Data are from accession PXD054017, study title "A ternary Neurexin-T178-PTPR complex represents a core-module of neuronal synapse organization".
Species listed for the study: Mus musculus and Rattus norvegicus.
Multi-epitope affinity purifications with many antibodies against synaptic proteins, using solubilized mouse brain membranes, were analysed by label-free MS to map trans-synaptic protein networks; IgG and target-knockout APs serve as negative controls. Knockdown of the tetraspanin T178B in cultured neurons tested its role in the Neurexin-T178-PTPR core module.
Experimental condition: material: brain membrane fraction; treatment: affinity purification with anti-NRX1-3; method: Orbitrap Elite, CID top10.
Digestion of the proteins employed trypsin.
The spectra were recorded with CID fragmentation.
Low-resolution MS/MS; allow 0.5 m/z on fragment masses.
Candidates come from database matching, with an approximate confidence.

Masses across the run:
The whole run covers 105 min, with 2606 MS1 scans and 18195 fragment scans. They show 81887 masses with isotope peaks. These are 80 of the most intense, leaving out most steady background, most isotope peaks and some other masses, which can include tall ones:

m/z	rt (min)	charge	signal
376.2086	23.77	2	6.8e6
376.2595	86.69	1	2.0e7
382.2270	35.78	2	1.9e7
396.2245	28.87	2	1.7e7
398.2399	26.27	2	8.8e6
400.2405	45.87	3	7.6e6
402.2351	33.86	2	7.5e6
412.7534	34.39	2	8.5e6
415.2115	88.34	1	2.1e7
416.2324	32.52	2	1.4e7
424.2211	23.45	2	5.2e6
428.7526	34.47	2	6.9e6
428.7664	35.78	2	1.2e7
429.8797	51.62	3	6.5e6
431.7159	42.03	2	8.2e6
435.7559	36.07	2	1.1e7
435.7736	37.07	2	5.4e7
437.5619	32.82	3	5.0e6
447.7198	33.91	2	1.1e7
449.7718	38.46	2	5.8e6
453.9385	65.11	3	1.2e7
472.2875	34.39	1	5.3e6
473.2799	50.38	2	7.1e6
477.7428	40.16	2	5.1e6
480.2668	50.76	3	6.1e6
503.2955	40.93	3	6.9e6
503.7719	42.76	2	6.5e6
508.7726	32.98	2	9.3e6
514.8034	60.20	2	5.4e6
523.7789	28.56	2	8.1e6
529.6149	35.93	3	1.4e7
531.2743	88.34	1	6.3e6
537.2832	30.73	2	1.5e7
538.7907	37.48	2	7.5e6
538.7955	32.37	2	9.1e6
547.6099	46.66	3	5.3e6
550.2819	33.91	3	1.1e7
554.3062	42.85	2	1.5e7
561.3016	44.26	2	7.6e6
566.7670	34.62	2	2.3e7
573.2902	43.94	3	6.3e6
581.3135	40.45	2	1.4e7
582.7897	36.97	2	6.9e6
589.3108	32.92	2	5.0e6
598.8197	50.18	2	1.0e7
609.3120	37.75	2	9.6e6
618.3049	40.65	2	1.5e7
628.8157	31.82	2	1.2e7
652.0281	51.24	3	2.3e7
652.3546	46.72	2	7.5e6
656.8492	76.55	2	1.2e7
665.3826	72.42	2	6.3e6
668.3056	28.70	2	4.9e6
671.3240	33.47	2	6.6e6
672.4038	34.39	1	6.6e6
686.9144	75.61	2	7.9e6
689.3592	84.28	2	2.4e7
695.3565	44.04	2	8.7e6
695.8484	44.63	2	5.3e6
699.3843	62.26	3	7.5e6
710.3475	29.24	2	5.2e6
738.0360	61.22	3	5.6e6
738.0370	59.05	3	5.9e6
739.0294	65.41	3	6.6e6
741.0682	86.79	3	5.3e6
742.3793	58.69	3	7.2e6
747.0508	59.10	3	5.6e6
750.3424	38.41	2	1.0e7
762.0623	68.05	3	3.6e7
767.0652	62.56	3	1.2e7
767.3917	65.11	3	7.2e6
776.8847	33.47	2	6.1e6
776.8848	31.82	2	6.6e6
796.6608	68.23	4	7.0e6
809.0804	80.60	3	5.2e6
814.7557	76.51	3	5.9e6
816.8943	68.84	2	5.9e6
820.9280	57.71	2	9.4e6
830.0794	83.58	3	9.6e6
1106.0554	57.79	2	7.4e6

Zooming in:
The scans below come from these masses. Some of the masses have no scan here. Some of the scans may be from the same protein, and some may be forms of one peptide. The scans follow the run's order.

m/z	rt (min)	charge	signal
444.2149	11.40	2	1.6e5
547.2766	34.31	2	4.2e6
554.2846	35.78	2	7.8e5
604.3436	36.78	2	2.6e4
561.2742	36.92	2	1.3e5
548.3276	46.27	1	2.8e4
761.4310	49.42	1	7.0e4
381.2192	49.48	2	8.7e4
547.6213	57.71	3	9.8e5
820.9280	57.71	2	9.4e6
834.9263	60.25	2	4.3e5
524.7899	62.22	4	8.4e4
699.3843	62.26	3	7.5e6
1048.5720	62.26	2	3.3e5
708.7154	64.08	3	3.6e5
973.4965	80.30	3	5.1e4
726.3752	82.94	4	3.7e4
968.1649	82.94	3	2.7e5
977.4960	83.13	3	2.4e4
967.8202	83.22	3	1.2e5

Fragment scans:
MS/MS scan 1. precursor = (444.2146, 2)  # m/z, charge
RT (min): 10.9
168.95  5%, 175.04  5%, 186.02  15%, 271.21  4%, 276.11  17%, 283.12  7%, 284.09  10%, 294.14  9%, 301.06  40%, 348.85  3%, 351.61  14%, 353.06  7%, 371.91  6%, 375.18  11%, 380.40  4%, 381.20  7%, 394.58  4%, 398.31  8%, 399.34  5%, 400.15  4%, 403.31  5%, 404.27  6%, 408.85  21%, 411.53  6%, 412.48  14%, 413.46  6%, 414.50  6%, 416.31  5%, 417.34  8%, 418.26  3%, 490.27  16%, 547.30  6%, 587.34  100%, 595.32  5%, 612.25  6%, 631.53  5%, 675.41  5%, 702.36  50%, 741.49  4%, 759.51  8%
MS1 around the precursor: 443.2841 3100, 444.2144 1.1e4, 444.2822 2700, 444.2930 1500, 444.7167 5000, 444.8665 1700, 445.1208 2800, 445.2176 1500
Peak annotations: 175.04 = y1, 186.02 = b2, 276.11 = y2, 283.12 = b3-H2O, 284.09 = b3-NH3, 294.14 = y5++, 301.06 = b3, 351.61 = y6++, 375.18 = y3, 381.20 = b4-NH3, 398.31 = b4, 408.85 = y7++, 490.27 = y4, 587.34 = y5, 595.32 = b6-NH3, 612.25 = b6, 702.36 = y6
Leading candidate: ANDPDVTR
Certainty: 99%
From: Cerebellin-3 (Cbln3, Q9JHG0)

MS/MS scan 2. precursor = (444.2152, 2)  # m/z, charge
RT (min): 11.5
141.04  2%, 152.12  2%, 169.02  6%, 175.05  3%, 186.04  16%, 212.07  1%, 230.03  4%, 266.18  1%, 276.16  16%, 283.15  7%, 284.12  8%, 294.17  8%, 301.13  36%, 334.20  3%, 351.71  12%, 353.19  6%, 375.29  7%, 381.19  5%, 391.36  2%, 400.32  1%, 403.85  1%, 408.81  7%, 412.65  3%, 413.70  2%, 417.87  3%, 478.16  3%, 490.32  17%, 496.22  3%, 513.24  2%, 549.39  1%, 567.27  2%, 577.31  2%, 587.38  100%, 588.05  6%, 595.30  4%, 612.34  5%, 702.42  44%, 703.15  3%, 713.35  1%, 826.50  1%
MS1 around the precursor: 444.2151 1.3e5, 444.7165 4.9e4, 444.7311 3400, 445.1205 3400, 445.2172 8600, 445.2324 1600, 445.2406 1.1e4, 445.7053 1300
Same precursor as scan 1. Shared peaks include scan 1's y2, y3, y4, y5, y5++, y6, y6++ and y7++.
Peak annotations: 169.02 = b2-NH3, 175.05 = y1, 186.04 = b2, 276.16 = y2, 283.15 = b3-H2O, 284.12 = b3-NH3, 294.17 = y5++, 301.13 = b3, 351.71 = y6++, 375.29 = y3, 381.19 = b4-NH3, 408.81 = y7++, 490.32 = y4, 496.22 = b5-NH3, 513.24 = b5, 587.38 = y5, 595.30 = b6-NH3, 612.34 = b6, 702.42 = y6, 713.35 = b7
Leading candidate: ANDPDVTR
Certainty: 99%
From: Cerebellin-3 (Cbln3, Q9JHG0)

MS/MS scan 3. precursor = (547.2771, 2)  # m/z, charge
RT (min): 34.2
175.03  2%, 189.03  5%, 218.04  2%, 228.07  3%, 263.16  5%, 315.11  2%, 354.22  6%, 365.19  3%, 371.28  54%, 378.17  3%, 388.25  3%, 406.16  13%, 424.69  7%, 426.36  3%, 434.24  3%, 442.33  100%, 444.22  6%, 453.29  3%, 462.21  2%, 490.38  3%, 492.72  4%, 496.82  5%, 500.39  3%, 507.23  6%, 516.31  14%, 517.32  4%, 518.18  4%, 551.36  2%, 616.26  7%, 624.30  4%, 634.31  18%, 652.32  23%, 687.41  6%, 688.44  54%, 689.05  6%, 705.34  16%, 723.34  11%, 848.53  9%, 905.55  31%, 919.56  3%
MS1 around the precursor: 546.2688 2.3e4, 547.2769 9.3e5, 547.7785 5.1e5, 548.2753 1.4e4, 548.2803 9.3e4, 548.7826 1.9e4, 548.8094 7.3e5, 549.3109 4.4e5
Peak annotations: 175.03 = y1, 189.03 = b2, 228.07 = b3-H2O, 354.22 = y3-NH3, 371.28 = y3, 378.17 = a4, 388.25 = b4-H2O, 406.16 = b4, 442.33 = y4, 453.29 = y8++, 496.82 = y9++, 624.30 = a6, 634.31 = b6-H2O, 652.32 = b6, 688.44 = y6, 705.34 = b7-H2O, 723.34 = b7, 848.53 = y7, 905.55 = y8, 919.56 = b9
Leading candidate: TSGC[Carbamidomethyl]FVAPVR
Certainty: 99%
From: Cerebellin-3 (Cbln3, Q9JHG0)

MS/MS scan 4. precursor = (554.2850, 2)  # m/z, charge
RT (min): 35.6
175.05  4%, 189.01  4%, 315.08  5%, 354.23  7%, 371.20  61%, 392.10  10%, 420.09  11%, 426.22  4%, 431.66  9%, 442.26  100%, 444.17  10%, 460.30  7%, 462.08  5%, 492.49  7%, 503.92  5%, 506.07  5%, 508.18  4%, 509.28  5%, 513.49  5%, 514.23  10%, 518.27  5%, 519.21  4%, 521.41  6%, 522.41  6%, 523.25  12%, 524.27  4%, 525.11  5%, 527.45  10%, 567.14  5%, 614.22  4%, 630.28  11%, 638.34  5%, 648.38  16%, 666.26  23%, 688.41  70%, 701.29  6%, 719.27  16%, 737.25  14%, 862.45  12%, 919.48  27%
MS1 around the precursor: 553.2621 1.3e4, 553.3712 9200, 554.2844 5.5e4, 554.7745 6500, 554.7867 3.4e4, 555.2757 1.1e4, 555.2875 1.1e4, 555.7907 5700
Against scan 3, this peptide measures about 14.02 Da heavier. Recurring here: scan 3's b2, y1, y3, y4 and y6. Moved by the same mass: that scan's b4 to 420.09, b6 to 666.26, b7 to 737.25, y7 to 862.45, y8 to 919.48.
Peak annotations: 175.05 = y1, 189.01 = b2, 354.23 = y3-NH3, 371.20 = y3, 392.10 = a4, 420.09 = b4, 431.66 = y7++, 442.26 = y4, 460.30 = y8++, 503.92 = y9++, 567.14 = b5, 638.34 = a6, 648.38 = b6-H2O, 666.26 = b6, 688.41 = y6, 719.27 = b7-H2O, 737.25 = b7, 862.45 = y7, 919.48 = y8
Leading candidate: TSGC[Propionamide]FVAPVR
Certainty: 90%
From: Cerebellin-3 (Cbln3, Q9JHG0)

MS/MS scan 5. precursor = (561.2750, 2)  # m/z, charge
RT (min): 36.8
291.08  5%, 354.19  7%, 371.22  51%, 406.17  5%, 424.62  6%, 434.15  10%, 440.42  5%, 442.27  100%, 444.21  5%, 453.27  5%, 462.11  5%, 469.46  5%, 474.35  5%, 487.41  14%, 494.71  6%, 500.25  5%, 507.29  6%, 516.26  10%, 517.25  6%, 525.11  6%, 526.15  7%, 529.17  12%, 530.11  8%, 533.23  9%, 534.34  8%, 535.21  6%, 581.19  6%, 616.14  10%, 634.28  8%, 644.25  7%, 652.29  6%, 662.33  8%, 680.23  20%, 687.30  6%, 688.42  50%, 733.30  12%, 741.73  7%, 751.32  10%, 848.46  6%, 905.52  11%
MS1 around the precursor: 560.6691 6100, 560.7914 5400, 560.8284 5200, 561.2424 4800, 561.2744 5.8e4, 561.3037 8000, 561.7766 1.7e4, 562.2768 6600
Compared with scan 3, this peptide measures about 28.00 Da heavier. Shared peaks include scan 3's y3, y4, y6, y8 and y8++. Shifted by that mass: that scan's b4 to 434.15, b6 to 680.23, b7 to 751.32.
Peak annotations: 354.19 = y3-NH3, 371.22 = y3, 406.17 = a4, 434.15 = b4, 442.27 = y4, 453.27 = y8++, 581.19 = b5, 652.29 = a6, 662.33 = b6-H2O, 680.23 = b6, 688.42 = y6, 733.30 = b7-H2O, 751.32 = b7, 905.52 = y8
Leading candidate: [Formyl]-TSGC[Carbamidomethyl]FVAPVR
Certainty: 65%
Next best: TS[Formyl]GC[Carbamidomethyl]FVAPVR - 20%; T[Formyl]SGC[Carbamidomethyl]FVAPVR - 10%
From: Cerebellin-3 (Cbln3, Q9JHG0)

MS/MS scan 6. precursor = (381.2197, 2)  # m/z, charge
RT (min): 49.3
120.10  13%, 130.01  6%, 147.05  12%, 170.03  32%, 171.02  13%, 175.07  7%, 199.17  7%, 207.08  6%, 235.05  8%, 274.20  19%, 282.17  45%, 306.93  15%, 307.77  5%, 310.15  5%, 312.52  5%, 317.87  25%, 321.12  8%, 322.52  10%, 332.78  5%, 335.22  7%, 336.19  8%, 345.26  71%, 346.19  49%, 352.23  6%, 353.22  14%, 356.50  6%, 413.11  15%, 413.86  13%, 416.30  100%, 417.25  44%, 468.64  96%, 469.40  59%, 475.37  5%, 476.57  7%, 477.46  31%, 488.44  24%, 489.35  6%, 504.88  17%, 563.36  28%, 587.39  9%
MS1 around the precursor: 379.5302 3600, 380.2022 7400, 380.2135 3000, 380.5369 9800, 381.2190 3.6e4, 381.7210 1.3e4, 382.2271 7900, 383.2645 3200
Peak annotations: 120.10 = imm(F), 175.07 = y1, 199.17 = b2, 274.20 = y2, 282.17 = y5++, 317.87 = y6++, 345.26 = y3, 416.30 = y4, 563.36 = y5, 587.39 = b6
Leading candidate: [Formyl]-VAFAAVR
Certainty: 90%
From: Cerebellin-3 (Cbln3, Q9JHG0)

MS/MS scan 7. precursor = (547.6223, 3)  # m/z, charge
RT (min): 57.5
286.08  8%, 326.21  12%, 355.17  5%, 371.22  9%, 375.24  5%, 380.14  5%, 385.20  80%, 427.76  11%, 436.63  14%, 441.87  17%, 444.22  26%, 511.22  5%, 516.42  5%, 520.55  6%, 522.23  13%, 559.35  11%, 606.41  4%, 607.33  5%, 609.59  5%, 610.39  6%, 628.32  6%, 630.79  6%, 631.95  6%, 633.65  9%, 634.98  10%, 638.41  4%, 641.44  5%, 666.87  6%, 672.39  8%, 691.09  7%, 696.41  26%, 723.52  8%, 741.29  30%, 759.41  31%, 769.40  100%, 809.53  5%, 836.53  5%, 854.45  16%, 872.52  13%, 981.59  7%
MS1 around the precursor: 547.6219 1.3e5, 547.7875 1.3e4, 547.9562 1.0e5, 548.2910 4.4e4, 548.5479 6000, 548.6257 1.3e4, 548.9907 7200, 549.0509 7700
Peak annotations: 355.17 = b4-H2O, 371.22 = b8-H2O++, 380.14 = b8++, 385.20 = y7++, 427.76 = b9-H2O++, 436.63 = b9++, 441.87 = y8++, 444.22 = y4, 559.35 = y5, 628.32 = b7-H2O, 634.98 = y12++, 672.39 = y6, 759.41 = b8, 769.40 = y7, 854.45 = b9-H2O, 872.52 = b9
Leading candidate: EAATSSVLLPLDPGDR
Certainty: 90%
From: Cerebellin-3 (Cbln3, Q9JHG0)

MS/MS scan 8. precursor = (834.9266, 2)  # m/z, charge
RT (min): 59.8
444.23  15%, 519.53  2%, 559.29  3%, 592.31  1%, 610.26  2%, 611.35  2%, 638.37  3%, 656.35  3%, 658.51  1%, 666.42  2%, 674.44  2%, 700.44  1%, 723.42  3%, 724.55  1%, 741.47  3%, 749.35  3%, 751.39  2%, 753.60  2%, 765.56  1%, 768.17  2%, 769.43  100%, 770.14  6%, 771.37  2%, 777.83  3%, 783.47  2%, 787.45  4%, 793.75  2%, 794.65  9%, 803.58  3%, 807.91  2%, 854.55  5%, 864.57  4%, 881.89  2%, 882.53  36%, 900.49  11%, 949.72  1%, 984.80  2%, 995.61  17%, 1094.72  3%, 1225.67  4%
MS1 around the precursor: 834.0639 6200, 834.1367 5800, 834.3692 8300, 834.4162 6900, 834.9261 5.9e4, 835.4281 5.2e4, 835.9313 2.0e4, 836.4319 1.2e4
Peak annotations: 444.23 = y4, 559.29 = y5, 656.35 = b7-H2O, 751.39 = y7-H2O, 769.43 = y7, 787.45 = b8, 864.57 = y8-H2O, 882.53 = y8, 900.49 = b9, 995.61 = y9, 1094.72 = y10, 1225.67 = b12
Leading candidate: [Formyl]-EAATSSVLLPLDPGDR
Certainty: 30%
From: Cerebellin-3 (Cbln3, Q9JHG0), if the peptide is right

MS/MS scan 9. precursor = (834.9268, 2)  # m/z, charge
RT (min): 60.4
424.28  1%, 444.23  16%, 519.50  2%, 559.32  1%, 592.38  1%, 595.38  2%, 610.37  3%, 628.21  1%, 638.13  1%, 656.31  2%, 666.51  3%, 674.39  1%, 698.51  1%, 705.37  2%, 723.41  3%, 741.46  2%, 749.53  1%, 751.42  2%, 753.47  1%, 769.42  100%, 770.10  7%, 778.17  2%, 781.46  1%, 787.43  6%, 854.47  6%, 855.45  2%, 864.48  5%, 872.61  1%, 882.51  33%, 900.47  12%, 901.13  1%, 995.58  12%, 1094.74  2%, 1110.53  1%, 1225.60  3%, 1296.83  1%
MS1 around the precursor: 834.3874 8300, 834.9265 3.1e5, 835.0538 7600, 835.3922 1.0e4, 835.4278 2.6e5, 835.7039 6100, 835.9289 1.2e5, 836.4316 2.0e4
Peak annotations: 444.23 = y4, 559.32 = y5, 751.42 = y7-H2O, 769.42 = y7, 787.43 = b8, 864.48 = y8-H2O, 882.51 = y8, 900.47 = b9, 995.58 = y9, 1225.60 = b12
Leading candidate: [Formyl]-EAATSSVLLPLDPGDR
Certainty: 40%
Next best: EAATSS[Formyl]VLLPLDPGDR - 20%; EAATS[Formyl]SVLLPLDPGDR - 20%
From: Cerebellin-3 (Cbln3, Q9JHG0)

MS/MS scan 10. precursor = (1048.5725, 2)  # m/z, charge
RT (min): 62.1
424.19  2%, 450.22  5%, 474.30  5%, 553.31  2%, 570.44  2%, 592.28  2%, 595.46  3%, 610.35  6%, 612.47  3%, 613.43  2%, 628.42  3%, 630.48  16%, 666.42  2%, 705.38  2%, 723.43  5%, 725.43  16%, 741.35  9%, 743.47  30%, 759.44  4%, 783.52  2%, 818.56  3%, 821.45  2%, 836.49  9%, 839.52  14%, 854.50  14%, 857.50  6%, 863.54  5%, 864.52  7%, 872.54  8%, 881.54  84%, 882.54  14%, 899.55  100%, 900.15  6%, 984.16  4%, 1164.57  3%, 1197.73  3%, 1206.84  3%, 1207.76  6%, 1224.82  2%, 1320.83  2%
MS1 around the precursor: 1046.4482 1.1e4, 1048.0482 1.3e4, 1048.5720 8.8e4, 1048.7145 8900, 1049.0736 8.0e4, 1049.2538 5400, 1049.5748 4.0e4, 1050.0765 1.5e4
Compared with scan 7, this peptide measures about 455.29 Da heavier. Recurring here: scan 7's b8 and b9. Moved by the same mass: that scan's y4 to 899.55 (y8 here), y7 to 1224.82 (y11 here).
Peak annotations: 474.30 = y4, 612.47 = y5-H2O, 628.42 = b7-H2O, 630.48 = y5, 741.35 = b8-H2O, 759.44 = b8, 854.50 = b9-H2O, 872.54 = b9, 881.54 = y8-H2O, 899.55 = y8, 984.16 = y19++, 1197.73 = b12, 1206.84 = y11-H2O, 1207.76 = y11-NH3, 1224.82 = y11, 1320.83 = y12-NH3
Leading candidate: EAATSSVLLPLDPGDRVSLR
Certainty: 90%
From: Cerebellin-3 (Cbln3, Q9JHG0)

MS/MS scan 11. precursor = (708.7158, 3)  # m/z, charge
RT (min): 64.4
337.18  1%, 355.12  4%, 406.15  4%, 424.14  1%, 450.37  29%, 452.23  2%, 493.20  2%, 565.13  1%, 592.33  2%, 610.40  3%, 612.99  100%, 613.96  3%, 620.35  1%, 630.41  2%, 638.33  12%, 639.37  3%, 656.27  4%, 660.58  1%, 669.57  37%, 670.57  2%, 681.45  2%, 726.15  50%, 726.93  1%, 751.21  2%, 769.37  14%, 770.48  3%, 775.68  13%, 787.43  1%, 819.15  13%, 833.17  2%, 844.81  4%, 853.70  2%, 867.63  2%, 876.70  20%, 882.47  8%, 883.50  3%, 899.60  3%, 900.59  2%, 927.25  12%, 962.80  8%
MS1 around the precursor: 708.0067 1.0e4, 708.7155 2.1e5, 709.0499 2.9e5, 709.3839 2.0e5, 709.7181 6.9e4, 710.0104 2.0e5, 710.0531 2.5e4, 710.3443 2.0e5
Peak annotations: 355.12 = b4-H2O, 450.37 = y8++, 612.99 = y11++, 656.27 = b7-H2O, 669.57 = y12++, 726.15 = y13++, 769.37 = b8-H2O, 770.48 = b8-H2O 13C, 775.68 = y14++, 819.15 = y15++, 876.70 = y16++, 882.47 = b9-H2O or y8-NH3, 899.60 = y8, 927.25 = y17++, 962.80 = y18++
Leading candidate: EAATS[Formyl]SVLLPLDPGDRVSLR
Certainty: 60%
Next best: EAATSS[Formyl]VLLPLDPGDRVSLR - 30%
From: Cerebellin-3 (Cbln3, Q9JHG0)

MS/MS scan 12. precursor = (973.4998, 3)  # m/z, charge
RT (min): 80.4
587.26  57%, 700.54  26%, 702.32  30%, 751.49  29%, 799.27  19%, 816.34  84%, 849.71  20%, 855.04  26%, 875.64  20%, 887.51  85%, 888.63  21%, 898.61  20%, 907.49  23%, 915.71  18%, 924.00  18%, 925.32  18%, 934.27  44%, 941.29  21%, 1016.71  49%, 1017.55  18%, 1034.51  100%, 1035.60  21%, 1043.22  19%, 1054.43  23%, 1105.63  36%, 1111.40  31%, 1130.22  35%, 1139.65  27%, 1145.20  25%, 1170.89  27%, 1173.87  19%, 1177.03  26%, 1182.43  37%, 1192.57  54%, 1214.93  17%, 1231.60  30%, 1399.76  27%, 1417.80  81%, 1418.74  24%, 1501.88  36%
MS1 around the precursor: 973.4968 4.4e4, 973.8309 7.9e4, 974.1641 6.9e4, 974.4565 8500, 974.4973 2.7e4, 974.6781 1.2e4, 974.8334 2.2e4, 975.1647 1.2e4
Peak annotations: 587.26 = y5, 702.32 = y6, 751.49 = y14++, 816.34 = y7, 855.04 = b15-H2O++, 887.51 = y8, 888.63 = y8 13C, 898.61 = b16-H2O++, 907.49 = b16++, 934.27 = b17-H2O++, 1016.71 = b18++ or b9, 1034.51 = y9, 1035.60 = y9 13C, 1043.22 = b19-H2O++, 1105.63 = y10, 1182.43 = y21++, 1192.57 = y11, 1214.93 = b22++, 1231.60 = b11 or y22++, 1399.76 = b12-H2O, 1417.80 = b12, 1418.74 = b12 13C, 1501.88 = y14
Leading candidate: QTVQVSLM[Oxidation]LNTWPVISAFANDPDVTR
Certainty: 90%
From: Cerebellin-3 (Cbln3, Q9JHG0)

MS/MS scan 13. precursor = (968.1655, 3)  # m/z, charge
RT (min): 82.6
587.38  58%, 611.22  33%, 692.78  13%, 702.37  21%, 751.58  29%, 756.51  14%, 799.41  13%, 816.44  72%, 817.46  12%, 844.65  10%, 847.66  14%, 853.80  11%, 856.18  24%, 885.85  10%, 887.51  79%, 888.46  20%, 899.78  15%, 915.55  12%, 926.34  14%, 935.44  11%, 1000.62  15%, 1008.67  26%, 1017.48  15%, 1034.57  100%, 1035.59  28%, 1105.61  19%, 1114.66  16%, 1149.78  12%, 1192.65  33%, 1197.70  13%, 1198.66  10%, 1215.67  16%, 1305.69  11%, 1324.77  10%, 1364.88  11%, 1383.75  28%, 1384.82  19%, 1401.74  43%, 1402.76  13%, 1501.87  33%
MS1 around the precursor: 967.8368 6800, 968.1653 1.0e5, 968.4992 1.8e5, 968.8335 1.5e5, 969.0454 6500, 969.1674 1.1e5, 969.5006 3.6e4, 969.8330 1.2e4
Against scan 12, the neutral mass is about 16.00 Da lighter. The peaks in common include scan 12's y5, y6, y7, y9, y10, y11, y14 and y14++. Moved by the same mass, divided by the ion's charge: that scan's b12 to 1401.74, b16++ to 899.78.
Peak annotations: 587.38 = y5, 702.37 = y6, 751.58 = y14++, 756.51 = b7, 799.41 = y7-NH3 or b14++, 816.44 = y7, 817.46 = y7 13C, 844.65 = y15++, 856.18 = b15++, 887.51 = y8 or b8, 899.78 = b16++, 935.44 = b17++, 1000.62 = b9, 1008.67 = y18++ or b18++, 1017.48 = y9-NH3, 1034.57 = y9, 1035.59 = y9 13C, 1105.61 = y10, 1114.66 = b10, 1149.78 = b21-H2O++, 1192.65 = y11, 1197.70 = b11-H2O, 1215.67 = b11, 1305.69 = y12, 1364.88 = b25++, 1383.75 = b12-H2O, 1384.82 = b12-H2O 13C, 1401.74 = b12, 1402.76 = b12 13C, 1501.87 = y14
Leading candidate: QTVQVSLMLNTWPVISAFANDPDVTR
Certainty: 99%
From: Cerebellin-3 (Cbln3, Q9JHG0)

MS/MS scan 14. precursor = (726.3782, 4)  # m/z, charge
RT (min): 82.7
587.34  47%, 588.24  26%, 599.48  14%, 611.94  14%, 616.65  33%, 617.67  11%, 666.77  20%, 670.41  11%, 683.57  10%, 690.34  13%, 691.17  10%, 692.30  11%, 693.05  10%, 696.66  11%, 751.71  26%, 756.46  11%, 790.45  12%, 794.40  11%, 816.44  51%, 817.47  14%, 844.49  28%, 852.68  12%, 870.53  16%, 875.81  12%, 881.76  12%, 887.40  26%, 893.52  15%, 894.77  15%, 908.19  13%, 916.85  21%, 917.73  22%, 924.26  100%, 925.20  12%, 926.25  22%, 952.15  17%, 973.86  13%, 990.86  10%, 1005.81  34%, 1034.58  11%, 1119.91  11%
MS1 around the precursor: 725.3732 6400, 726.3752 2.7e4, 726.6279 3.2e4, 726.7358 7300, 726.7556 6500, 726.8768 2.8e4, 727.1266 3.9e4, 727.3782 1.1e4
The same neutral mass as scan 13, in a different charge state and at about the same time. The peaks in common include scan 13's b7, y5, y7, y9, y14++ and y15++.
Peak annotations: 587.34 = y5, 751.71 = y14++, 756.46 = b7, 816.44 = y7, 817.47 = y7 13C, 844.49 = y15++, 887.40 = y8 or b8, 952.15 = y17++, 1034.58 = y9
Leading candidate: QTVQVSLMLNTWPVISAFANDPDVTR
Certainty: 90%
From: Cerebellin-3 (Cbln3, Q9JHG0)

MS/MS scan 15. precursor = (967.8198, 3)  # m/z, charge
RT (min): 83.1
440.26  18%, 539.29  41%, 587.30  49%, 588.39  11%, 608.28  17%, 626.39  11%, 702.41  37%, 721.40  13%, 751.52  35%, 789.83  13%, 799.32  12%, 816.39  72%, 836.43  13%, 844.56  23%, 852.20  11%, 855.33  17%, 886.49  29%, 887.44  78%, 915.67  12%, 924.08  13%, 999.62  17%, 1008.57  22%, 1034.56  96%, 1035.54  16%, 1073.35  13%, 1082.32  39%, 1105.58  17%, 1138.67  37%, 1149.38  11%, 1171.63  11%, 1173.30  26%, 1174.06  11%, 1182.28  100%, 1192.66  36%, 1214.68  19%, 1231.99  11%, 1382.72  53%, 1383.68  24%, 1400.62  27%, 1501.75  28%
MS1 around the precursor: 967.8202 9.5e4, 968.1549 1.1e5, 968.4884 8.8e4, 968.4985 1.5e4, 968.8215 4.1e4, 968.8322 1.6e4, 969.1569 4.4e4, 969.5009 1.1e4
Relative to scan 12, the neutral mass is about 17.04 Da lighter. Recurring here: that scan's y7, y8, y9, y10, y11, y14, y14++ and y21++. Shifted by that mass: scan 12's b12 to 1400.62.
Peak annotations: 440.26 = b4, 539.29 = b5, 587.30 = y5, 588.39 = y5 13C, 626.39 = b6, 702.41 = y6, 721.40 = b7-H2O, 751.52 = y14++, 799.32 = b14++ or y7-NH3, 816.39 = y7, 844.56 = y15++, 855.33 = b15++, 886.49 = b8, 887.44 = y8, 999.62 = b9 or y18-H2O++, 1034.56 = y9, 1035.54 = y9 13C, 1082.32 = y19++, 1105.58 = y10, 1138.67 = y20++, 1149.38 = b21-H2O++, 1173.30 = y21-H2O++, 1182.28 = y21++, 1192.66 = y11, 1214.68 = b11, 1231.99 = y22++, 1382.72 = b12-H2O, 1400.62 = b12, 1501.75 = y14
Leading candidate: [Gln->pyro-Glu]-QTVQVSLM[Oxidation]LNTWPVISAFANDPDVTR
Certainty: 99%
From: Cerebellin-3 (Cbln3, Q9JHG0)

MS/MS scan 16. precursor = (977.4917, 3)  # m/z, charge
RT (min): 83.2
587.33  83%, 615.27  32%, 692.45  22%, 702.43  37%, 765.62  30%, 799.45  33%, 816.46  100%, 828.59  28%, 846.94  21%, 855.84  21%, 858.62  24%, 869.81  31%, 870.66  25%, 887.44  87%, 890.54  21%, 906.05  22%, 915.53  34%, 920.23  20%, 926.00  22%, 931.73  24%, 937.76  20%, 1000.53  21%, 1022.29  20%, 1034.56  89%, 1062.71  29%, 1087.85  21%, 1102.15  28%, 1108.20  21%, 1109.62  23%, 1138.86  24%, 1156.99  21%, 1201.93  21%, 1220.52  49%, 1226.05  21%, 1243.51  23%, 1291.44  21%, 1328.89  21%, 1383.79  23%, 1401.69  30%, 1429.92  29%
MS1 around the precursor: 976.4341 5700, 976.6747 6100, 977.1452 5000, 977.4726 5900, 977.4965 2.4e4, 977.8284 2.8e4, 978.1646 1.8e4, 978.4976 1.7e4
Peak annotations: 587.33 = y5, 702.43 = y6, 765.62 = y14++, 799.45 = b14++, 816.46 = y7, 846.94 = b15-H2O++, 855.84 = b15++, 858.62 = y15++, 887.44 = y8 or b8, 1000.53 = b9, 1034.56 = y9, 1087.85 = y19++, 1220.52 = y11, 1383.79 = b12-H2O, 1401.69 = b12 or y25++
Leading candidate: QTVQVSLMLNTWPVIS[Formyl]AFANDPDVTR
Certainty: 40%
From: Cerebellin-3 (Cbln3, Q9JHG0), if the peptide is right

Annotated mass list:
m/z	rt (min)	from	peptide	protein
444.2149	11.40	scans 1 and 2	ANDPDVTR	Cbln3
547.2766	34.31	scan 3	TSGC[Carbamidomethyl]FVAPVR	Cbln3
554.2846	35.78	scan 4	TSGC[Propionamide]FVAPVR	Cbln3
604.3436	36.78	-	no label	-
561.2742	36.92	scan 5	[Formyl]-TSGC[Carbamidomethyl]FVAPVR (site uncertain)	Cbln3
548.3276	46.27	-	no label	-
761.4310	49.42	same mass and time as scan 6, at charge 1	[Formyl]-VAFAAVR	Cbln3
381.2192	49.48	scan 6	[Formyl]-VAFAAVR	Cbln3
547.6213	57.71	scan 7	EAATSSVLLPLDPGDR	Cbln3
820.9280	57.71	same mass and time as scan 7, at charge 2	EAATSSVLLPLDPGDR	Cbln3
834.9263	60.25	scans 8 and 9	[Formyl]-EAATSSVLLPLDPGDR (site uncertain)	Cbln3
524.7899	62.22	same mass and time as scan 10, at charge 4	EAATSSVLLPLDPGDRVSLR	Cbln3
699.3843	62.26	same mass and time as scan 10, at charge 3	EAATSSVLLPLDPGDRVSLR	Cbln3
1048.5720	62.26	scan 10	EAATSSVLLPLDPGDRVSLR	Cbln3
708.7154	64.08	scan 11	EAATS[Formyl]SVLLPLDPGDRVSLR (site uncertain)	Cbln3
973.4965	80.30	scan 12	QTVQVSLM[Oxidation]LNTWPVISAFANDPDVTR	Cbln3
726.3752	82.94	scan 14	QTVQVSLMLNTWPVISAFANDPDVTR	Cbln3
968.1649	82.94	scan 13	QTVQVSLMLNTWPVISAFANDPDVTR	Cbln3
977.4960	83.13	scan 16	QTVQVSLMLNTWPVIS[Formyl]AFANDPDVTR (only a guess)	Cbln3, if the peptide is right
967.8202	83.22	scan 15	[Gln->pyro-Glu]-QTVQVSLM[Oxidation]LNTWPVISAFANDPDVTR	Cbln3

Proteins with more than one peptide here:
- Scans 1, 2, 3, 4, 5, 6, 7, 9, 10, 11, 12, 13, 14 and 15: 6 peptides of Cerebellin-3 (Cbln3, Q9JHG0). These scans cover residues 64-70, 104-113 and 129-174 of its 197 residues. Scans 8 and 16 may belong here too.